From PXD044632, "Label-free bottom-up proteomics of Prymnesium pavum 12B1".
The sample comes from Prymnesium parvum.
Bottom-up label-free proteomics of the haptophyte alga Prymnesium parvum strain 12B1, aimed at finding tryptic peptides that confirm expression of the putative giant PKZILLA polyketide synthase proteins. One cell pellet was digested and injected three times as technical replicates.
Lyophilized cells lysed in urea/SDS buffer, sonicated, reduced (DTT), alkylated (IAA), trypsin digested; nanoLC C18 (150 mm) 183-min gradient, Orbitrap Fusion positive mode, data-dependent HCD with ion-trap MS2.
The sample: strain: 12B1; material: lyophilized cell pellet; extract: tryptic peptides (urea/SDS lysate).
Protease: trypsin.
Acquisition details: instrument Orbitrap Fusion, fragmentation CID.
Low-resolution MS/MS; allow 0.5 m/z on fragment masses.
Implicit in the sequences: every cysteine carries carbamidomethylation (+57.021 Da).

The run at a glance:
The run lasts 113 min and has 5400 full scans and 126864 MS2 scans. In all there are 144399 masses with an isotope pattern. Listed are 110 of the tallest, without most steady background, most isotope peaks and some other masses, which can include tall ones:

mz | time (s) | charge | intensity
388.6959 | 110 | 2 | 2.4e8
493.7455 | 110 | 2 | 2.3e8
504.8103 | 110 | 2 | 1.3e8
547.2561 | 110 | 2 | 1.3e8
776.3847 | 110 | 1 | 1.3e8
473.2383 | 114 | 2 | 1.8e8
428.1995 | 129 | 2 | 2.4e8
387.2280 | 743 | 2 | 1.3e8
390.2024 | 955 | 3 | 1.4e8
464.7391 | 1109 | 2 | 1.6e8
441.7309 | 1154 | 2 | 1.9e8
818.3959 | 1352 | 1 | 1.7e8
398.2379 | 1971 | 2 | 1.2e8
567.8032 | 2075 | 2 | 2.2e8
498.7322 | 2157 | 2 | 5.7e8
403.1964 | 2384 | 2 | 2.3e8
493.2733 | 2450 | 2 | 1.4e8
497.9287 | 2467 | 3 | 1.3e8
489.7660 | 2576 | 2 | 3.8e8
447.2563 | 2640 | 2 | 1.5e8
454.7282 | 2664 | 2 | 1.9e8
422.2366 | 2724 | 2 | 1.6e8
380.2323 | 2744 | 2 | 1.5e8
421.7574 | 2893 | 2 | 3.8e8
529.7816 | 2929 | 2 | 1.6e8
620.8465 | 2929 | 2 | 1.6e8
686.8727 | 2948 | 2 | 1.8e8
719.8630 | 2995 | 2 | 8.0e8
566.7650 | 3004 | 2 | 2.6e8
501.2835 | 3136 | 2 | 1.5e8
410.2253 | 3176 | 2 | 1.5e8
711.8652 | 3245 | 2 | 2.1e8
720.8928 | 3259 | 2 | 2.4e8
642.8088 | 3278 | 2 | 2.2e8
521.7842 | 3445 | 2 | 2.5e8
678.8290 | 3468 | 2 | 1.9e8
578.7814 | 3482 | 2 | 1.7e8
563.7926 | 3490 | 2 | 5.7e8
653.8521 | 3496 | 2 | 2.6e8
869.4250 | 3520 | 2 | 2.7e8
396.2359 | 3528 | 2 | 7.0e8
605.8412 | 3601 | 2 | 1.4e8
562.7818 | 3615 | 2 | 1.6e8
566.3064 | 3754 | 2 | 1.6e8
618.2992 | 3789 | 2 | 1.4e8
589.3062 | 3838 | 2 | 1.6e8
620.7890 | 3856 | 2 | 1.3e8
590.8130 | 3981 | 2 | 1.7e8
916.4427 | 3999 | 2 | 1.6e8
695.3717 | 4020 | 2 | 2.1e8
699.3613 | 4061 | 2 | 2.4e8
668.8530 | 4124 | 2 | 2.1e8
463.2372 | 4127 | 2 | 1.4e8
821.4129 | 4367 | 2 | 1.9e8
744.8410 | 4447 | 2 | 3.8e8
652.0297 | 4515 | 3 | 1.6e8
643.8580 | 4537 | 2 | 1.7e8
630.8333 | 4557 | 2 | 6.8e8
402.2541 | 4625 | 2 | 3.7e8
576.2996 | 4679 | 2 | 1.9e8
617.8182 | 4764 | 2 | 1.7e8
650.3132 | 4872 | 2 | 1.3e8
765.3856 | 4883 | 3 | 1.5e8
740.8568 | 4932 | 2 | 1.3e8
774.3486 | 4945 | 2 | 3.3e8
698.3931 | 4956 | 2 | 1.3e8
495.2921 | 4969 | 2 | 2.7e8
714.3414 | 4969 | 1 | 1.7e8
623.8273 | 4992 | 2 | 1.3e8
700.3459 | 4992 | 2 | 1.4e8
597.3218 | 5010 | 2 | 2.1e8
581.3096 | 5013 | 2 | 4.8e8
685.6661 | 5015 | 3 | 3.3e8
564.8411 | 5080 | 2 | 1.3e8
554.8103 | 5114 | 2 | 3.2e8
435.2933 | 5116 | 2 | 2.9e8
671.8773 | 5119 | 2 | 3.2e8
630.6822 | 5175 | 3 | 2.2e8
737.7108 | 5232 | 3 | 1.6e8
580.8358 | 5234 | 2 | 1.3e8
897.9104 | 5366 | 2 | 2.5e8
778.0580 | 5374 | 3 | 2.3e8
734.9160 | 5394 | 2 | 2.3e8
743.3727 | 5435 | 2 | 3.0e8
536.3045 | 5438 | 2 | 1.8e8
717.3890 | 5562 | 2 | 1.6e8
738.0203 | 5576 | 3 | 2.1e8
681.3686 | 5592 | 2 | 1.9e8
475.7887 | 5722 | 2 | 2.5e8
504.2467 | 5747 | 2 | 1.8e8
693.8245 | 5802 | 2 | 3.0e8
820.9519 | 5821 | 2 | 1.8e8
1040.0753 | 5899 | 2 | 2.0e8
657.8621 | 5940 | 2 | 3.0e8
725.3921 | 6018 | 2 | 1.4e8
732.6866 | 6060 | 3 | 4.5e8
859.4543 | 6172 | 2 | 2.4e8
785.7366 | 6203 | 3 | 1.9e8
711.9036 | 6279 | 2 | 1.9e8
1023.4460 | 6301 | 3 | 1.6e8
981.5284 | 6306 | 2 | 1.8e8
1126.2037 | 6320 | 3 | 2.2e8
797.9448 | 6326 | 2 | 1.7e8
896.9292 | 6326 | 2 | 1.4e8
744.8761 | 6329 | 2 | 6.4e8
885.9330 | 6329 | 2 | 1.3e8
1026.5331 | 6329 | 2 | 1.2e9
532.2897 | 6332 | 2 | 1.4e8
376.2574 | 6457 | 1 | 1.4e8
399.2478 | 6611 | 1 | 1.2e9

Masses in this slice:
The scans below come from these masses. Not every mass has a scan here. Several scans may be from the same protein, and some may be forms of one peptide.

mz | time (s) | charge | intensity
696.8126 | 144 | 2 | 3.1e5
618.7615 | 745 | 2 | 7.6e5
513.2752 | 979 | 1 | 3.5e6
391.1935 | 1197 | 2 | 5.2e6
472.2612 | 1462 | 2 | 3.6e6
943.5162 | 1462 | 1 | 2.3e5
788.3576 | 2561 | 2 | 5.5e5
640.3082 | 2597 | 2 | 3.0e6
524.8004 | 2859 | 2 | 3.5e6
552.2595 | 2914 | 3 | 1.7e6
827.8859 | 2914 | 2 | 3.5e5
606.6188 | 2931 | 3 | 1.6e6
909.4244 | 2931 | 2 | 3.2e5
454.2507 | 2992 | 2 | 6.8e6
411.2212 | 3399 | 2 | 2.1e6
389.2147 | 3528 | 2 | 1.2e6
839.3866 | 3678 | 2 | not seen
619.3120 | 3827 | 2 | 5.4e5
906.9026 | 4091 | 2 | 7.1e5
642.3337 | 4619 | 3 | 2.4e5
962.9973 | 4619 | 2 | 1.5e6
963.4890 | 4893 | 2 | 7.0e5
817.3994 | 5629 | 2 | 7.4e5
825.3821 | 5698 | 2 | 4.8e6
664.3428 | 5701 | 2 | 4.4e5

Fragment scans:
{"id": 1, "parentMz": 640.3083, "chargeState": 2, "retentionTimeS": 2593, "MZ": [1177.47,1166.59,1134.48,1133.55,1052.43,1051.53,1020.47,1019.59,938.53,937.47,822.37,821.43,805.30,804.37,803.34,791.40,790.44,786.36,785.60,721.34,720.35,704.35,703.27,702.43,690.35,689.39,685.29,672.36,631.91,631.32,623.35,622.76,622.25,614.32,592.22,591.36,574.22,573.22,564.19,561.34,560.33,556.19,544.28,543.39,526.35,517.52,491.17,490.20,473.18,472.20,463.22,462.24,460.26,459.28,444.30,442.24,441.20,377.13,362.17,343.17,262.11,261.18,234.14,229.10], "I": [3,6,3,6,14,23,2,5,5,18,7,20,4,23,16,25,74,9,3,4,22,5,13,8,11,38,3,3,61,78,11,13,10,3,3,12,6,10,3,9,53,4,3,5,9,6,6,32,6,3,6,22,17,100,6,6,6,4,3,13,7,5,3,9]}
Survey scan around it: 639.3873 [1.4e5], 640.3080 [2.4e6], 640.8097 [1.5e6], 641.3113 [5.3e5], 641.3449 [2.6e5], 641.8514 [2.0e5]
Explained peaks:
mz,ion
229.10,b2
261.18,y2
343.17,b3
362.17,y3
441.20,y4-18
459.28,y4
460.26,y4 M+1
462.24,a4
472.20,b4-18
473.18,b4-17
490.20,b4
491.17,b4 M+1
526.35,y9^2
543.39,y5-17
560.33,y5
561.34,y5 M+1
573.22,b5-18
591.36,b5
592.22,b5 M+1
631.32,precursor-18^2
672.36,y6-17
689.39,y6
690.35,y6 M+1
702.43,b6-18
703.27,b6-17
704.35,b6-17 M+1
720.35,b6
721.34,b6 M+1
790.44,y7
791.40,y7 M+1
803.34,b7-18
804.37,b7-17
805.30,b7-17 M+1
821.43,b7
822.37,b7 M+1
937.47,y8
938.53,y8 M+1
1019.59,b9
1020.47,b9 M+1
1051.53,y9
1052.43,y9 M+1
1133.55,b10
1134.48,b10 M+1
1166.59,y10
Rank 1: IDNFTETPTNK [99%]
Protein: Nucleolar protein 56 (AB1Y20_023703, A0AB34JFG4)

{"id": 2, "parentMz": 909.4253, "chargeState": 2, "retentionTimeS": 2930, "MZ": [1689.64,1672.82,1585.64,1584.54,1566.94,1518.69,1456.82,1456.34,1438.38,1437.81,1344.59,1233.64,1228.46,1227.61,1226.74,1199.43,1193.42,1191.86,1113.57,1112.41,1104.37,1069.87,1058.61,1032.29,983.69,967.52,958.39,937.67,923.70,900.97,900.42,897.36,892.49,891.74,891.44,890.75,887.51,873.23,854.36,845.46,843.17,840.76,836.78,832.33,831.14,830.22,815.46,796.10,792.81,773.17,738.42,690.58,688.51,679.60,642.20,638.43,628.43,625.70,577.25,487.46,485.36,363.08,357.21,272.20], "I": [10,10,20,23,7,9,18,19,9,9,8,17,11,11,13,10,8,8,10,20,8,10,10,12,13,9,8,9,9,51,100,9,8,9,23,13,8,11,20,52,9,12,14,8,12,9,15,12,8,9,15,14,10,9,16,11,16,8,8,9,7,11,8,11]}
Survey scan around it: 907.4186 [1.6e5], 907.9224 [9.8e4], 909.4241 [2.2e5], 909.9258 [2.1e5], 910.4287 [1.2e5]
Explained peaks:
mz,ion
363.08,y3
792.81,b14^2
854.36,b7
900.42,precursor-18^2
983.69,b8
1112.41,b9
1113.57,b9 M+1
1226.74,b10
1227.61,b10 M+1
1233.64,y11
1344.59,y12-18
1566.94,b14-18
1584.54,b14
1585.64,b14 M+1
Rank 1: EVLNELREENGGDESK [99%]
Protein: Nucleolar protein 56 (AB1Y20_023703, A0AB34JFG4)

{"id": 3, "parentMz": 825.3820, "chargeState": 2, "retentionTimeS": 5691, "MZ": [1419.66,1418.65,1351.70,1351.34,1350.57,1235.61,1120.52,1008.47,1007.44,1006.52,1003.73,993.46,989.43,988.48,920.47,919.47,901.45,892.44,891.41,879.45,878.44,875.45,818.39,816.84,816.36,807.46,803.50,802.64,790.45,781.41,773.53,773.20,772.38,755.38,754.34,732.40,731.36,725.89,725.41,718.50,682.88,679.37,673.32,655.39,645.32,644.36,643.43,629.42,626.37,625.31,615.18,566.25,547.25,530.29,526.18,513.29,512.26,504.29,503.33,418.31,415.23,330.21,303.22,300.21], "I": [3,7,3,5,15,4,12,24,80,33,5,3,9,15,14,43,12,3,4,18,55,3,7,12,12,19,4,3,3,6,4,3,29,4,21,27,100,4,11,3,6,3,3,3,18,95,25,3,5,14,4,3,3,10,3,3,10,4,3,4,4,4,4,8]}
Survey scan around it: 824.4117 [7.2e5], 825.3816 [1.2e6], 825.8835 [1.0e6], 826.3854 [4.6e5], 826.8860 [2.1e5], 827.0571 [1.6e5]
Explained peaks:
mz,ion
300.21,b3
303.22,y3
415.23,b4
418.31,y4
504.29,y9^2
512.26,b5-18
513.29,b5-18 M+1
530.29,b5
547.25,y5
625.31,b6-18
643.43,b6
644.36,y6
645.32,y6 M+1
725.41,y13^2
731.36,y7
732.40,y7 M+1
754.34,b7-18
772.38,b7
773.20,b7 M+1
816.36,precursor-18^2
878.44,y8
879.45,y8 M+1
901.45,b8-18
919.47,b8
920.47,b8 M+1
988.48,b9-18
1006.52,b9
1007.44,y9
1008.47,y9 M+1
1120.52,y10
1235.61,y11
1350.57,y12
1418.65,b13
1419.66,b13 M+1
Rank 1: SLVDDIEFSPEDAGR [99%]
Protein: 2-isopropylmalate synthase (AB1Y20_001976, A0AB34J9P6)

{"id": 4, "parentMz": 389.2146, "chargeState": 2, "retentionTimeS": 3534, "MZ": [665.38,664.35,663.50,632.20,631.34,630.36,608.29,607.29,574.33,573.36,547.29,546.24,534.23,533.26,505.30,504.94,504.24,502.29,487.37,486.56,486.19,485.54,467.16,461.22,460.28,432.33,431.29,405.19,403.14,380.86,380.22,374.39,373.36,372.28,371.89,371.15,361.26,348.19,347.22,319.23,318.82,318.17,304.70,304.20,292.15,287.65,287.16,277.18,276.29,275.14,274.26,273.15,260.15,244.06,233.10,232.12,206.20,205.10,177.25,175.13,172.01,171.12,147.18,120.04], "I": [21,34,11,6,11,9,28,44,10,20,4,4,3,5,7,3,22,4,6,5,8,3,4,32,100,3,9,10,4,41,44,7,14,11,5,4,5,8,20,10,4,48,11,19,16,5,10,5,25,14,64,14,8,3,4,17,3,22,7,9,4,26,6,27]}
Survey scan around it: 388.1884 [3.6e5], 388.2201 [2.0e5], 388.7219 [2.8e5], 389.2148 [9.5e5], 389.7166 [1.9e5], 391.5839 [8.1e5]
Explained peaks:
mz,ion
175.13,y1
205.10,b2
232.12,y2
287.16,y5^2
318.17,b3
347.22,y3
380.22,precursor-18^2
431.29,b4
432.33,b4 M+1
460.28,y4
461.22,y4 M+1
546.24,b5
573.36,y5
574.33,y5 M+1
630.36,y6
Rank 1: FGIIDGR [95%]
Protein: Thioredoxin domain-containing protein (AB1Y20_003770, A0AB34J8N4)

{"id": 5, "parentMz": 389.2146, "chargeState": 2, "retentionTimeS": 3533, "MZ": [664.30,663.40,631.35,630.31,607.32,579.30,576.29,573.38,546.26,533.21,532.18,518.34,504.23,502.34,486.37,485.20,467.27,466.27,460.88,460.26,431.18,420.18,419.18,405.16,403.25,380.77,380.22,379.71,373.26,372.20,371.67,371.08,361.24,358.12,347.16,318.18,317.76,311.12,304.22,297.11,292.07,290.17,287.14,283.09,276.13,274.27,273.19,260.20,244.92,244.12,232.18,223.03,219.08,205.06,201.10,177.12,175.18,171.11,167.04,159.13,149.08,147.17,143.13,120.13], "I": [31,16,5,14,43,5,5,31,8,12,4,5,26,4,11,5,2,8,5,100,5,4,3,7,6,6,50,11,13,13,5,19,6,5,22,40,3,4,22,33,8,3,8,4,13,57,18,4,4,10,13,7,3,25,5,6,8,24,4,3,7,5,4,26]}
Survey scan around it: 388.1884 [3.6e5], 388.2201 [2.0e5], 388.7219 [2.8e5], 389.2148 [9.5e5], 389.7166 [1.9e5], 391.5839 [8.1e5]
The same precursor as scan 4 and at about the same time. The peaks in common include that scan's b4, b5, y1, y2, y3, y4, y5 and y6.
Explained peaks:
mz,ion
175.18,y1
177.12,a2
205.06,b2
232.18,y2
290.17,a3
318.18,b3
347.16,y3
380.22,precursor-18^2
403.25,a4
431.18,b4
460.26,y4
518.34,a5
546.26,b5
573.38,y5
630.31,y6
631.35,y6 M+1
Rank 1: FGIIDGR [95%]
Protein: Thioredoxin domain-containing protein (AB1Y20_003770, A0AB34J8N4)

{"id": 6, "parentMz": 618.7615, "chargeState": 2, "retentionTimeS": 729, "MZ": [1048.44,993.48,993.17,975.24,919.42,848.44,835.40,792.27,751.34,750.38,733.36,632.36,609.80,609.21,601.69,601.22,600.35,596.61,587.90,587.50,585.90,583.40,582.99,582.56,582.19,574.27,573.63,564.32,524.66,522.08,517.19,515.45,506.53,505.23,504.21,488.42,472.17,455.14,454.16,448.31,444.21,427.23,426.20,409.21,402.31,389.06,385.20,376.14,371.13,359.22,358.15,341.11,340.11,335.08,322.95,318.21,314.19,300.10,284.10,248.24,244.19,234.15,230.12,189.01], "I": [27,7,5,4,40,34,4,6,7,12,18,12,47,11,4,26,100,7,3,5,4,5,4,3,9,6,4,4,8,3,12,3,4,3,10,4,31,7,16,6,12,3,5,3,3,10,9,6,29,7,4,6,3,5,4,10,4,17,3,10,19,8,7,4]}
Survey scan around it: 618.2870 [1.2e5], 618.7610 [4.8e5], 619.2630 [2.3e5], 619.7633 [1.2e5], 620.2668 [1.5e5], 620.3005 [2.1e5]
Explained peaks:
mz,ion
189.01,b2
244.19,y2
300.10,b3-18
318.21,b3
371.13,b4-18
385.20,y4-17
389.06,b4
402.31,y4
504.21,b5
505.23,b5 M+1
517.19,y5
524.66,y10^2
609.80,precursor-18^2
632.36,y6
733.36,y7
835.40,b8
848.44,y8
919.42,y9
993.48,b10
1048.44,y10
Rank 1: TSEADTDDSAPK [99%]
Protein: Nucleolar protein 56 (AB1Y20_023703, A0AB34JFG4)

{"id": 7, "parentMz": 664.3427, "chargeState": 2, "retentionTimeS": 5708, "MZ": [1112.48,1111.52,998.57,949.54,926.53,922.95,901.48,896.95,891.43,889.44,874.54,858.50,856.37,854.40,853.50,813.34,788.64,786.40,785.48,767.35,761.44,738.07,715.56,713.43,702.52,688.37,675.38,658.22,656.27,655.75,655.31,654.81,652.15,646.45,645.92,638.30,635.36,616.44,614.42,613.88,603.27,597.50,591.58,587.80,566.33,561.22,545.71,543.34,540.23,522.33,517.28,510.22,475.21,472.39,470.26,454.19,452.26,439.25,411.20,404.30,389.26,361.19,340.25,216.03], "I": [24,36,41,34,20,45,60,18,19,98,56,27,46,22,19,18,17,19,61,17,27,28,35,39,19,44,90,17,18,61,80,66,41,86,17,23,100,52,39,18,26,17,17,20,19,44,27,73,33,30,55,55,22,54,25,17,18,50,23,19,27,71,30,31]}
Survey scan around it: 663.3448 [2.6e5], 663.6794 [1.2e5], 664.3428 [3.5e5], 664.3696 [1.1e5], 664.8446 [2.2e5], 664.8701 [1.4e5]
Explained peaks:
mz,ion
340.25,b3
361.19,y3
411.20,a4
439.25,b4
522.33,b5-18
540.23,b5
561.22,y5
635.36,b6-18
655.31,precursor-18^2
675.38,y6
767.35,b7
854.40,b8
889.44,y8
949.54,b9-18
Rank 1: [-17.0265]-QVEVTLNSLGER [99%]
Protein: 2-isopropylmalate synthase (AB1Y20_001976, A0AB34J9P6)

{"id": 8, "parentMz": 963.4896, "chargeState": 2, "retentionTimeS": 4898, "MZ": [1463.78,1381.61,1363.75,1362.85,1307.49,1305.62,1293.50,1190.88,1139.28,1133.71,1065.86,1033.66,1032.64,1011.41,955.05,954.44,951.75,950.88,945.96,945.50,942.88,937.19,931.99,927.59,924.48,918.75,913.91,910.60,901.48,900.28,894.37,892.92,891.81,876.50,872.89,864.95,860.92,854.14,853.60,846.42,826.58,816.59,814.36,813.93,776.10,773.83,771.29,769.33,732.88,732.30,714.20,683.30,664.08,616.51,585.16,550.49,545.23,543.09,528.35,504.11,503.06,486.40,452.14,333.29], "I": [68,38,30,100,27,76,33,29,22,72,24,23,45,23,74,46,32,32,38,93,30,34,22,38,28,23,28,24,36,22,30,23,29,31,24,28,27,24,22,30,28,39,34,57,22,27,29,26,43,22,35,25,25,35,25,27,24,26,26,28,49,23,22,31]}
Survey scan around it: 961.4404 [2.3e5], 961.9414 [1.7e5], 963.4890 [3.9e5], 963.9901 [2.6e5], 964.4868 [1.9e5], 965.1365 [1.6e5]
Explained peaks:
mz,ion
333.29,y3
486.40,y5-17
616.51,y6
813.93,y16^2
826.58,y8-18
876.50,b9-18
894.37,b9
945.50,y9
954.44,precursor-18^2
1032.64,y10
1033.66,y10 M+1
1133.71,y11
1190.88,y12
1305.62,y13
1362.85,y14
1363.75,y14 M+1
1463.78,y15
Rank 1: VVTYTGN[+0.9840]GTSTDIIVASAR [98%]
Protein: 2-isopropylmalate synthase (AB1Y20_001976, A0AB34J9P6)

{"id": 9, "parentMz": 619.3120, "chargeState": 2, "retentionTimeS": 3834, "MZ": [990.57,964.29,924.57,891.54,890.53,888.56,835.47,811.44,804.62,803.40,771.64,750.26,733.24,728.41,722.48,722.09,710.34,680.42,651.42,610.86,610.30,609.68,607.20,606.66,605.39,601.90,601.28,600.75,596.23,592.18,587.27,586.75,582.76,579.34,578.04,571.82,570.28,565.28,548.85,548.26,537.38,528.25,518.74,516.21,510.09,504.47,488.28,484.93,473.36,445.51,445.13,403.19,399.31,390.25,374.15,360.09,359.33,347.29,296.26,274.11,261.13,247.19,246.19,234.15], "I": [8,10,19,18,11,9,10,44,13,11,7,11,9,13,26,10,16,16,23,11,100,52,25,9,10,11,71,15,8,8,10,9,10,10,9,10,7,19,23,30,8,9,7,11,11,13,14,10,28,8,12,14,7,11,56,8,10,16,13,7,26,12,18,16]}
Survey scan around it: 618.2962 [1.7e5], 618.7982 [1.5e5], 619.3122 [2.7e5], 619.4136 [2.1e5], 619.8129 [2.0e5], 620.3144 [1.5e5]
Explained peaks:
mz,ion
246.19,y2 or a2
274.11,b2
374.15,y3
403.19,b3
488.28,y4
516.21,b4
570.28,b5-17
587.27,b5
610.30,precursor-18^2
651.42,y5
722.48,y6
835.47,y7
Rank 1: CLEIAYNQVK [99%]
Protein: 2-isopropylmalate synthase (AB1Y20_001976, A0AB34J9P6)

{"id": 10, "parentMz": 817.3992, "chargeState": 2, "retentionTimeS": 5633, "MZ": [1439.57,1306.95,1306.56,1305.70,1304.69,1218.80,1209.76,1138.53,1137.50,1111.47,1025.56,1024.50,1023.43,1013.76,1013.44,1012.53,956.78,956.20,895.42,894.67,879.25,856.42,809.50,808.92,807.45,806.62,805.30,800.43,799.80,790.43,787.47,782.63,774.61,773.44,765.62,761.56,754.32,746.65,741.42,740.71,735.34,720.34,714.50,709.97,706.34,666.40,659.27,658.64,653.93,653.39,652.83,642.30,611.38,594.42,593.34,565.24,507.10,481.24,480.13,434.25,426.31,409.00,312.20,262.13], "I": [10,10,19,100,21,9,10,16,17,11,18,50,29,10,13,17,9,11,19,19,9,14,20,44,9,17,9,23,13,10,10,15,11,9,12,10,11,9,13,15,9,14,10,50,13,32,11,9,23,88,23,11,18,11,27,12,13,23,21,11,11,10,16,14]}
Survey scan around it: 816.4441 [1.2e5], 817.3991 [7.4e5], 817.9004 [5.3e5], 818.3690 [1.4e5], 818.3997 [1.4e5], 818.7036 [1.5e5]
Explained peaks:
mz,ion
312.20,b3-18
434.25,y4
565.24,y5
593.34,b6-18
594.42,b6-18 M+1
611.38,b6
652.83,y12^2
666.40,y6
1023.43,y9
1304.69,y12
Rank 1: ESLPAIEEVTMDATK [99%]
Protein: Nucleolar protein 56 (AB1Y20_023703, A0AB34JFG4)

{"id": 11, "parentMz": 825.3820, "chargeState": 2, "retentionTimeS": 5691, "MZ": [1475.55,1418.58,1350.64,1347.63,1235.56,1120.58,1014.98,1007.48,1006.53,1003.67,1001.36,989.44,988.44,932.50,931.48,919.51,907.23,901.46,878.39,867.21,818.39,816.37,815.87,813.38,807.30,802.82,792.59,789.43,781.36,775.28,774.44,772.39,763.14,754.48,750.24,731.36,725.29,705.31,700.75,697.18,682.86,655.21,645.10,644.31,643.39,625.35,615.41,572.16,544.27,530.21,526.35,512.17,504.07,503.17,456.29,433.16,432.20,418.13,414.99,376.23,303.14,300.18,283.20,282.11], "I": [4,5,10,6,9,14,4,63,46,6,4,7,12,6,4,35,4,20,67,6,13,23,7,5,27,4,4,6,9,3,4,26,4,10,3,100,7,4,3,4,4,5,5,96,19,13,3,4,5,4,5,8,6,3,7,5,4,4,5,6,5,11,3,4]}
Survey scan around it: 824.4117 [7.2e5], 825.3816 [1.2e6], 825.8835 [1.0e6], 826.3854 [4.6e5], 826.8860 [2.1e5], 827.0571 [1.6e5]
The same precursor as scan 3 and at about the same time. Shared peaks include that scan's y4, y6, y7, y8, y9, y10, y11 and y12.
Explained peaks:
mz,ion
300.18,b3
303.14,y3
418.13,y4
512.17,b5-18
615.41,a6
625.35,b6-18
643.39,b6
644.31,y6
731.36,y7
754.48,b7-18
772.39,b7
816.37,precursor-18^2
878.39,y8
901.46,b8-18
919.51,b8
988.44,b9-18
1006.53,b9
1007.48,y9
1120.58,y10
1235.56,y11
1347.63,b12
1350.64,y12
1418.58,b13
1475.55,b14
Rank 1: SLVDDIEFSPEDAGR [99%]
Protein: 2-isopropylmalate synthase (AB1Y20_001976, A0AB34J9P6)

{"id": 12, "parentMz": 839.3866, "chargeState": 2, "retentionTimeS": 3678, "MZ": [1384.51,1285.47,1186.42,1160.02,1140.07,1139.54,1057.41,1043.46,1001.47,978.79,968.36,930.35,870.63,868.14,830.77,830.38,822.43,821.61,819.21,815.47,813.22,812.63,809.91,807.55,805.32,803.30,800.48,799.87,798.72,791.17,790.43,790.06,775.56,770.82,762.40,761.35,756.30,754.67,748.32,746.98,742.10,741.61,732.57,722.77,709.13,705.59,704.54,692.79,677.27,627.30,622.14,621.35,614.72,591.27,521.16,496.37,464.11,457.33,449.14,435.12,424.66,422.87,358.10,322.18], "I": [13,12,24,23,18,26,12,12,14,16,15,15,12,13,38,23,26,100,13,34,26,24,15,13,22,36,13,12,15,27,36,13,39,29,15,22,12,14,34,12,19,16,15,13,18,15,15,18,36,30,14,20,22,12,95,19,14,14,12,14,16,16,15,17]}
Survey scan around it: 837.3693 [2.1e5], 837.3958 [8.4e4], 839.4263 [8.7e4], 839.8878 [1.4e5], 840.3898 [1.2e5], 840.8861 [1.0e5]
Explained peaks:
mz,ion
322.18,y2
457.33,a4
464.11,y4
521.16,y5
677.27,y7
748.32,y8
830.77,precursor-18^2
930.35,b8
1001.47,b9
1139.54,b11-18
1285.47,b13
Rank 1: ELLEDDTNAGVGAAM[+15.9949]R [50%]
Protein: Thioredoxin domain-containing protein (AB1Y20_003770, A0AB34J8N4), if the peptide is right

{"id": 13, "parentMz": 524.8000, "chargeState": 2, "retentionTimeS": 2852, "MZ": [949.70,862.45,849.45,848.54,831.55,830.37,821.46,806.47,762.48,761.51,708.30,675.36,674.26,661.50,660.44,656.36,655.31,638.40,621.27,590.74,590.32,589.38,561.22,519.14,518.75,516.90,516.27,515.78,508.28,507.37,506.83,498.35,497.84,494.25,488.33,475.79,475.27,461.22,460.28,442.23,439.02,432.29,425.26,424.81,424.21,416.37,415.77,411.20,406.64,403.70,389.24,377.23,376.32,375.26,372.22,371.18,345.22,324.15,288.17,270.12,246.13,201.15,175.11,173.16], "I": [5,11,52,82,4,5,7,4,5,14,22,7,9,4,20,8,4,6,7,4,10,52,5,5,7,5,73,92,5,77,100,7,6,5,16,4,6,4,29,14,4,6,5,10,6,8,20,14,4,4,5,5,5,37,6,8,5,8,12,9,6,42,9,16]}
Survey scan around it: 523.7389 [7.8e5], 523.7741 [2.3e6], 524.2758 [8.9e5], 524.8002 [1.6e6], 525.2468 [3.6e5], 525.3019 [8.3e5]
Explained peaks:
mz,ion
173.16,a2
175.11,y1
201.15,b2
270.12,b3-18
288.17,b3 or y2
371.18,b4-18
375.26,y3
376.32,y3 M+1
389.24,b4
415.77,y8-18^2
424.81,y8^2
432.29,a5
442.23,b5-18
460.28,b5
461.22,b5 M+1
475.27,y9^2
488.33,y4
515.78,precursor-18^2
561.22,b6
589.38,y5
590.32,y5 M+1
656.36,b7-18
660.44,y6
661.50,y6 M+1
674.26,b7
761.51,y7
762.48,y7 M+1
848.54,y8
849.45,y8 M+1
949.70,y9
Rank 1: VTSTATISLR [99%]
Protein: 2-isopropylmalate synthase (AB1Y20_001976, A0AB34J9P6)

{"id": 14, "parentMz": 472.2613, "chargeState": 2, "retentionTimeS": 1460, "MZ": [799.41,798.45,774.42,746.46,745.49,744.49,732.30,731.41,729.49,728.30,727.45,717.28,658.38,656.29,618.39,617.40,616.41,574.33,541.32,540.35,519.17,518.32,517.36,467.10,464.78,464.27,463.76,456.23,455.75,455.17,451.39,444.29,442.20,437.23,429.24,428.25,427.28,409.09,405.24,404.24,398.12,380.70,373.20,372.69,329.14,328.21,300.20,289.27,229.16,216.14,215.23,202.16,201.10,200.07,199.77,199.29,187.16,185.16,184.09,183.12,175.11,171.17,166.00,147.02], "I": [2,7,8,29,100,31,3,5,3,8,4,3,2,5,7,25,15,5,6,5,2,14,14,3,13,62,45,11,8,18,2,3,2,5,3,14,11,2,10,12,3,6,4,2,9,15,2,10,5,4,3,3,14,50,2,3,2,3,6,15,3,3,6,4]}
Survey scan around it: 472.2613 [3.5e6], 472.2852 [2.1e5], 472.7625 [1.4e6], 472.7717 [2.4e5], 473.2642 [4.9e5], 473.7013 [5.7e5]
Explained peaks:
mz,ion
183.12,b2-17
200.07,b2
289.27,y3
300.20,a3
328.21,b3
404.24,y4
427.28,b4
517.36,y5
540.35,b5
616.41,y6
727.45,y7-17
744.49,y7
Rank 1: AQQVLDAAK [99%]
Protein: Nucleolar protein 56 (AB1Y20_023703, A0AB34JFG4)

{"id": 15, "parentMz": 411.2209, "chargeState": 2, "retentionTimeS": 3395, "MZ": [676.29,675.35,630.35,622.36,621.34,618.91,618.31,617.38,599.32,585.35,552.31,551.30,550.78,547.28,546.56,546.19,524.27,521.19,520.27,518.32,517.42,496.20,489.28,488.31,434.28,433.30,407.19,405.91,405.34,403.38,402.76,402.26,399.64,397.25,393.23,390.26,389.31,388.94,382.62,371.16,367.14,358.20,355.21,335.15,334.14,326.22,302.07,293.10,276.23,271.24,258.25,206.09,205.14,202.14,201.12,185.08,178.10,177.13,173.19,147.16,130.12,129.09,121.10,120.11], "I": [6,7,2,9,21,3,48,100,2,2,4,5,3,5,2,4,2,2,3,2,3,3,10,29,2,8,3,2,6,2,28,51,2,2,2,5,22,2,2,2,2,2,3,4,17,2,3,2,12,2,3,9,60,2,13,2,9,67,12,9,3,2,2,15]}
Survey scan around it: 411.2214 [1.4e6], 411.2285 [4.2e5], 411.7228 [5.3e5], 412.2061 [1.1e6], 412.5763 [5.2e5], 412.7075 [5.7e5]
Explained peaks:
mz,ion
120.11,Imm-F
130.12,y1-17
147.16,y1
177.13,a2
205.14,b2
258.25,y2-18
276.23,y2
334.14,b3
389.31,y3
390.26,y3 M+1
402.26,precursor-18^2
433.30,b4
434.28,b4 M+1
488.31,y4
489.28,y4 M+1
546.19,b5
599.32,y5-18
617.38,y5
618.31,y5 M+1
675.35,b6
Rank 1: GFEVLEK [99%]
Protein: Uncharacterized protein (AB1Y20_014914, A0AB34JZU8)

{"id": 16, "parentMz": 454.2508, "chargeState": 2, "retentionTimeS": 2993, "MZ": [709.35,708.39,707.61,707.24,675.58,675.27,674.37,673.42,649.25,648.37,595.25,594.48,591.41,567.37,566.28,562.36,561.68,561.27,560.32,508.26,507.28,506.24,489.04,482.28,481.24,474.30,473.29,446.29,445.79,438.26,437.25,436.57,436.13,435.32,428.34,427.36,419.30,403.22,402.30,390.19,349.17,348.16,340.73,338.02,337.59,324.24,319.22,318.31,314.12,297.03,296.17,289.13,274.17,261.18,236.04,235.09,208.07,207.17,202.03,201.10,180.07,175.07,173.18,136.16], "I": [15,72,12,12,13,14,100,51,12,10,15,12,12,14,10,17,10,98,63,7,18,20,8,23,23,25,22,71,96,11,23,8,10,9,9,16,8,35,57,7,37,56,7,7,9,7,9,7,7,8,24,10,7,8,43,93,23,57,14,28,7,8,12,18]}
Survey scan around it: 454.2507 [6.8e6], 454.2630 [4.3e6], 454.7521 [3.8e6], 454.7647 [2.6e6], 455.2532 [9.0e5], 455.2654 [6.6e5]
Explained peaks:
mz,ion
136.16,Imm-Y
175.07,y1
207.17,a2
235.09,b2
289.13,y2
348.16,b3
402.30,y3
435.32,b4
473.29,y4
506.24,b5
560.32,y5
673.42,y6
Rank 1: AYLSAINR [99%]
Protein: 2-isopropylmalate synthase (AB1Y20_001976, A0AB34J9P6)

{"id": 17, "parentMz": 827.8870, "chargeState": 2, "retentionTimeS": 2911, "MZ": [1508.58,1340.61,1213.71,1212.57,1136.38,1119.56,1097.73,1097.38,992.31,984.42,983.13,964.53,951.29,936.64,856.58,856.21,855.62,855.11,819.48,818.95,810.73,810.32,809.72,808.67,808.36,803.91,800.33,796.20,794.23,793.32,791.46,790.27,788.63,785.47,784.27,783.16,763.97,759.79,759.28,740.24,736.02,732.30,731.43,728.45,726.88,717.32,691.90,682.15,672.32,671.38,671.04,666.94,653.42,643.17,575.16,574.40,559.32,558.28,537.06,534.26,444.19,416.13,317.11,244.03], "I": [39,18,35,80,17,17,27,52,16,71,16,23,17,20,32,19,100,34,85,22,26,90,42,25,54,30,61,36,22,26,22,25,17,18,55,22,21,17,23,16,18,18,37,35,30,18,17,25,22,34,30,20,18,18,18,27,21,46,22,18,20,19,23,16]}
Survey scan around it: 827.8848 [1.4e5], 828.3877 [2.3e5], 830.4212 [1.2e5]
Explained peaks:
mz,ion
317.11,y3
558.28,b5
559.32,b5 M+1
643.17,a6
653.42,b6-18
671.38,b6
800.33,b7
818.95,precursor-18^2
855.62,y7
984.42,y8
1097.38,y9
1212.57,y10
1213.71,y10 M+1
1340.61,y11
1508.58,b13
Rank 1: ANEKDIETCYNAVK [99%]
Protein: 2-isopropylmalate synthase (AB1Y20_001976, A0AB34J9P6)

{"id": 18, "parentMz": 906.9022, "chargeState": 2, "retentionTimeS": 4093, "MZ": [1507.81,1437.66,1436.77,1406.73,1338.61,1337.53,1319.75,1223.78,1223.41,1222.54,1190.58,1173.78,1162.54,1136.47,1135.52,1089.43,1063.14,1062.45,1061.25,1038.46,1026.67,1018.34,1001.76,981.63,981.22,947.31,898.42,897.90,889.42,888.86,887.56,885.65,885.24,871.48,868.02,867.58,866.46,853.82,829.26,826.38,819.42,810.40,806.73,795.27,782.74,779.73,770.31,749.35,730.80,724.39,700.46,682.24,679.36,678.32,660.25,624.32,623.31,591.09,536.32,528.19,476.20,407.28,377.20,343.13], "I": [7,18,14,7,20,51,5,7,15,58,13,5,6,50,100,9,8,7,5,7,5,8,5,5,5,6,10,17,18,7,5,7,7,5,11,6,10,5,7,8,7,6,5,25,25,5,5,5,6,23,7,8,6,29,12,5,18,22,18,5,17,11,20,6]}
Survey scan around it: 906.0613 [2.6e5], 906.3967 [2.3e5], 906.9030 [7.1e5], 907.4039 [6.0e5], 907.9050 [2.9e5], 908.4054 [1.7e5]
Explained peaks:
mz,ion
377.20,b3
407.28,y3
476.20,b4
536.32,y4
623.31,y5
624.32,y5 M+1
660.25,b6-18 or y13-18^2
678.32,b6
679.36,b6 M+1
724.39,y6
782.74,y15^2
795.27,y7
866.46,y8
867.58,y8 M+1
897.90,precursor-18^2
947.31,b9
1018.34,b10
1038.46,y10
1089.43,b11
1135.52,y11
1136.47,y11 M+1
1162.54,a12
1190.58,b12
1222.54,y12
1223.41,y12 M+1
1337.53,y13
1338.61,y13 M+1
1406.73,b14
1436.77,y14
1507.81,b15
Rank 1: TFQVDSPGDAATSETMR [99%]
Protein: Thioredoxin domain-containing protein (AB1Y20_003770, A0AB34J8N4)

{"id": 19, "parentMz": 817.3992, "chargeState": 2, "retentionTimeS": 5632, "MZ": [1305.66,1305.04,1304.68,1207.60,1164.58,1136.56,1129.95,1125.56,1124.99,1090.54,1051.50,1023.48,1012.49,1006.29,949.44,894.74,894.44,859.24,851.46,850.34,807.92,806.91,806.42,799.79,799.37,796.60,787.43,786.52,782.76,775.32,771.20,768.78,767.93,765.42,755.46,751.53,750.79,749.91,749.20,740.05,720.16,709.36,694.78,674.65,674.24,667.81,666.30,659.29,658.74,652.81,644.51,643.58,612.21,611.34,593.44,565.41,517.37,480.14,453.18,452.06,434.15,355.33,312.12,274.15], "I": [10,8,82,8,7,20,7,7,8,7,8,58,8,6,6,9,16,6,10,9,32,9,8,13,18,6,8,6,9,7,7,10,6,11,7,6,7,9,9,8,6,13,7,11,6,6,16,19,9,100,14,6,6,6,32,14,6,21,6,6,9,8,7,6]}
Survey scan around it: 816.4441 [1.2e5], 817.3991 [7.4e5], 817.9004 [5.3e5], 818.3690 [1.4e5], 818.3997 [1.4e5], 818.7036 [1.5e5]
Same precursor as scan 10 and at about the same time. Shared peaks include scan 10's b6, y4, y5, y6, y9, y12 and y12^2.
Explained peaks:
mz,ion
312.12,b3-18
434.15,y4
480.14,b5-18
565.41,y5
593.44,b6-18
611.34,b6
652.81,y12^2
666.30,y6
709.36,y13^2
765.42,y7
807.92,precursor-18^2
851.46,b8-18
894.44,y8
1023.48,y9
1051.50,b10-18
1136.56,y10
1207.60,y11
1304.68,y12
Rank 1: ESLPAIEEVTMDATK [99%]
Protein: Nucleolar protein 56 (AB1Y20_023703, A0AB34JFG4)

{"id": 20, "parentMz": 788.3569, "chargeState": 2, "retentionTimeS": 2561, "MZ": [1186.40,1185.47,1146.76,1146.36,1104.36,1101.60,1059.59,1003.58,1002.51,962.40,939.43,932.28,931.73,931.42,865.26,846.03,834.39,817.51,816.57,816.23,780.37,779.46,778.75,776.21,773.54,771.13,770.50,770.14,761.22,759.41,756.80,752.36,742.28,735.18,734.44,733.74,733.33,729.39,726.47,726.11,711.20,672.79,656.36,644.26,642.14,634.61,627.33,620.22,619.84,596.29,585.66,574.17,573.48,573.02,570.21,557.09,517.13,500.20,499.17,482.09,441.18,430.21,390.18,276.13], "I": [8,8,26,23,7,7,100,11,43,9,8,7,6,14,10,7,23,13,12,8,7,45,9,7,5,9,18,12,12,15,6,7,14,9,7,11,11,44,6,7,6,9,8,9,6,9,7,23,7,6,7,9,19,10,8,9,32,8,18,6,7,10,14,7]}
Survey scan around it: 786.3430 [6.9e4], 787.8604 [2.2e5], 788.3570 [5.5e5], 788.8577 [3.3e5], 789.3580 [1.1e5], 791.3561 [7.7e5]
Explained peaks:
mz,ion
276.13,y2
390.18,y3
430.21,b4
499.17,b5-18
517.13,b5
596.29,b6-18
620.22,y5
733.33,y6
742.28,b8
779.46,precursor-18^2
834.39,y7
939.43,b10-17
962.40,y9
1059.59,y10
1186.40,b12
Rank 1: DGEQSPGATLTENEK [99%]
Protein: 2-isopropylmalate synthase (AB1Y20_001976, A0AB34J9P6)

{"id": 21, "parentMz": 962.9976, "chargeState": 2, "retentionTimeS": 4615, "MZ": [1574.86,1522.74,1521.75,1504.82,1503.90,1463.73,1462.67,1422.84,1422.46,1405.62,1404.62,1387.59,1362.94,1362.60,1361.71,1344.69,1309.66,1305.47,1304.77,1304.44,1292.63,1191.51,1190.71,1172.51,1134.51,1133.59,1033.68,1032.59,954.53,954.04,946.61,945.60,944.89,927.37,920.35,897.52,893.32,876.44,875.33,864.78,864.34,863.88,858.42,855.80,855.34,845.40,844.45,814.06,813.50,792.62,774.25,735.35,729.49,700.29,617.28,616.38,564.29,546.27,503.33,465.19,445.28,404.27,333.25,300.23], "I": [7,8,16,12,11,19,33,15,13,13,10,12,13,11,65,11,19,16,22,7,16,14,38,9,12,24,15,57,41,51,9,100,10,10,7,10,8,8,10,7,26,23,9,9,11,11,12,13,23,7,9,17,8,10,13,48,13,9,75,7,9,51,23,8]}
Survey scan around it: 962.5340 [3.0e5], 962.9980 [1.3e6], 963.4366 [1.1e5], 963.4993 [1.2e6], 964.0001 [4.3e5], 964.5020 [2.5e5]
Compared with scan 8, this peptide measures about 0.98 Da lighter. Recurring here: scan 8's y3, y6, y9, y10, y11, y12 and y16^2.
Explained peaks:
mz,ion
300.23,b3
333.25,y3
404.27,y4
445.28,b4-18
503.33,y5
546.27,b5-18
564.29,b5
616.38,y6
617.28,y6 M+1
729.49,y7
735.35,b7
813.50,y16^2
844.45,y8
863.88,y17^2
893.32,b9
945.60,y9
946.61,y9 M+1
954.04,precursor-18^2
1032.59,y10
1033.68,y10 M+1
1133.59,y11
1134.51,y11 M+1
1190.71,y12
1191.51,y12 M+1
1292.63,b13-17
1304.77,y13
1309.66,b13
1344.69,y14-17
1361.71,y14
1362.60,y14 M+1
1405.62,b14-17
1422.84,b14
1462.67,y15
1463.73,y15 M+1
1503.90,b15-18
1504.82,b15-17
1521.75,b15
1522.74,b15 M+1
1574.86,b16-18
Rank 1: VVTYTGNGTSTDIIVASAR [99%]
Protein: 2-isopropylmalate synthase (AB1Y20_001976, A0AB34J9P6)

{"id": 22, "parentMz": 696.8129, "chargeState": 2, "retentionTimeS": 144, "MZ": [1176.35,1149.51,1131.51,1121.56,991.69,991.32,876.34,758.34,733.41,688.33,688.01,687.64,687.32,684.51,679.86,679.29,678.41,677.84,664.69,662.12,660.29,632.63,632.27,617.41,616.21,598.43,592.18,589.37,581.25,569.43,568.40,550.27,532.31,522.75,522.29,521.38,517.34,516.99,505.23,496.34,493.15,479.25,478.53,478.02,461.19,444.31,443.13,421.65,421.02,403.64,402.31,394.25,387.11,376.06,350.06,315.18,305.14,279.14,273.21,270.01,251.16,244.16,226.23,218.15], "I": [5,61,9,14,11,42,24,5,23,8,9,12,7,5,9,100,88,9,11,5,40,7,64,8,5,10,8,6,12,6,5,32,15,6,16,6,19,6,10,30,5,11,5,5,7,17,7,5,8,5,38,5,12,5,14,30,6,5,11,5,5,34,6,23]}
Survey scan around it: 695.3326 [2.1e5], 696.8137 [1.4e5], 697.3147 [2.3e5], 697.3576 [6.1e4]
Compared with scan 6, this peptide measures about 156.10 Da heavier. Shared peaks include that scan's y2, y4, y5, y6 and y7. Moved by the same mass: scan 6's b5 to 660.29 (b6 here), b8 to 991.32 (b9 here), b10 to 1149.51 (b11 here).
Explained peaks:
mz,ion
226.23,y2-18
244.16,y2
315.18,y3
402.31,y4
496.34,b9^2
517.34,y5
568.40,y11^2
632.27,y6
660.29,b6
687.64,precursor-18^2
733.41,y7
876.34,b8
991.32,b9
1131.51,b11-18
1149.51,b11
Rank 1: RTSEADTDDSAPK [99%]
Protein: Nucleolar protein 56 (AB1Y20_023703, A0AB34JFG4)

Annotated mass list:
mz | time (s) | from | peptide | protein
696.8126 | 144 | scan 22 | RTSEADTDDSAPK | Nucleolar protein 56 (A0AB34JFG4)
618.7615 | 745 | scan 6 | TSEADTDDSAPK | Nucleolar protein 56 (A0AB34JFG4)
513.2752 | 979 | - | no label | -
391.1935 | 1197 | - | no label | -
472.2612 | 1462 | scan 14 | AQQVLDAAK | Nucleolar protein 56 (A0AB34JFG4)
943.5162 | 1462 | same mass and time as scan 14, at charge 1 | AQQVLDAAK | Nucleolar protein 56 (A0AB34JFG4)
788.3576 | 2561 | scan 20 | DGEQSPGATLTENEK | 2-isopropylmalate synthase (A0AB34J9P6)
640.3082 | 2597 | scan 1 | IDNFTETPTNK | Nucleolar protein 56 (A0AB34JFG4)
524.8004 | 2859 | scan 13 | VTSTATISLR | 2-isopropylmalate synthase (A0AB34J9P6)
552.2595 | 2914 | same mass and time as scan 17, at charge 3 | ANEKDIETCYNAVK | 2-isopropylmalate synthase (A0AB34J9P6)
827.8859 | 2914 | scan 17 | ANEKDIETCYNAVK | 2-isopropylmalate synthase (A0AB34J9P6)
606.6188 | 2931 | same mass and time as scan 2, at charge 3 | EVLNELREENGGDESK | Nucleolar protein 56 (A0AB34JFG4)
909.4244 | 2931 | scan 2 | EVLNELREENGGDESK | Nucleolar protein 56 (A0AB34JFG4)
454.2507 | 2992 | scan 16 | AYLSAINR | 2-isopropylmalate synthase (A0AB34J9P6)
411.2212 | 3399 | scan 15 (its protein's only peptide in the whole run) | GFEVLEK | Uncharacterized protein (A0AB34JZU8) (rests on one peptide)
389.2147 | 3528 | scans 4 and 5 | FGIIDGR | Thioredoxin domain-containing protein (A0AB34J8N4)
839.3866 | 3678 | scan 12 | ELLEDDTNAGVGAAM[+15.9949]R (uncertain) | Thioredoxin domain-containing protein (A0AB34J8N4), if the peptide is right
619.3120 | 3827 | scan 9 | CLEIAYNQVK | 2-isopropylmalate synthase (A0AB34J9P6)
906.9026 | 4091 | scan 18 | TFQVDSPGDAATSETMR | Thioredoxin domain-containing protein (A0AB34J8N4)
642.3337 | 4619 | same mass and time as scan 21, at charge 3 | VVTYTGNGTSTDIIVASAR | 2-isopropylmalate synthase (A0AB34J9P6)
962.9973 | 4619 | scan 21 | VVTYTGNGTSTDIIVASAR | 2-isopropylmalate synthase (A0AB34J9P6)
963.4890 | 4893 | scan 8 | VVTYTGN[+0.9840]GTSTDIIVASAR | 2-isopropylmalate synthase (A0AB34J9P6)
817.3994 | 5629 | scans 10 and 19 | ESLPAIEEVTMDATK | Nucleolar protein 56 (A0AB34JFG4)
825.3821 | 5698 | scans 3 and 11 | SLVDDIEFSPEDAGR | 2-isopropylmalate synthase (A0AB34J9P6)
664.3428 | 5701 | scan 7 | [-17.0265]-QVEVTLNSLGER | 2-isopropylmalate synthase (A0AB34J9P6)

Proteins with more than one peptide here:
- Scans 1, 2, 6, 10, 14, 19 and 22: 6 peptides of Nucleolar protein 56 (AB1Y20_023703, A0AB34JFG4). These scans cover residues 232-255, 388-398, 429-444 and 506-518 of its 524 residues.
- Scans 3, 7, 8, 9, 11, 13, 16, 17, 20 and 21: 8 peptides of 2-isopropylmalate synthase (AB1Y20_001976, A0AB34J9P6). These scans cover residues 535-549, 607-620, 649-658, 662-676, 756-767, 948-957 and 1054-1080 of its 1088 residues.
- Scans 4, 5 and 18: 2 peptides of Thioredoxin domain-containing protein (AB1Y20_003770, A0AB34J8N4). These scans cover residues 305-311 and 339-355 of its 447 residues. Scan 12 may belong here too.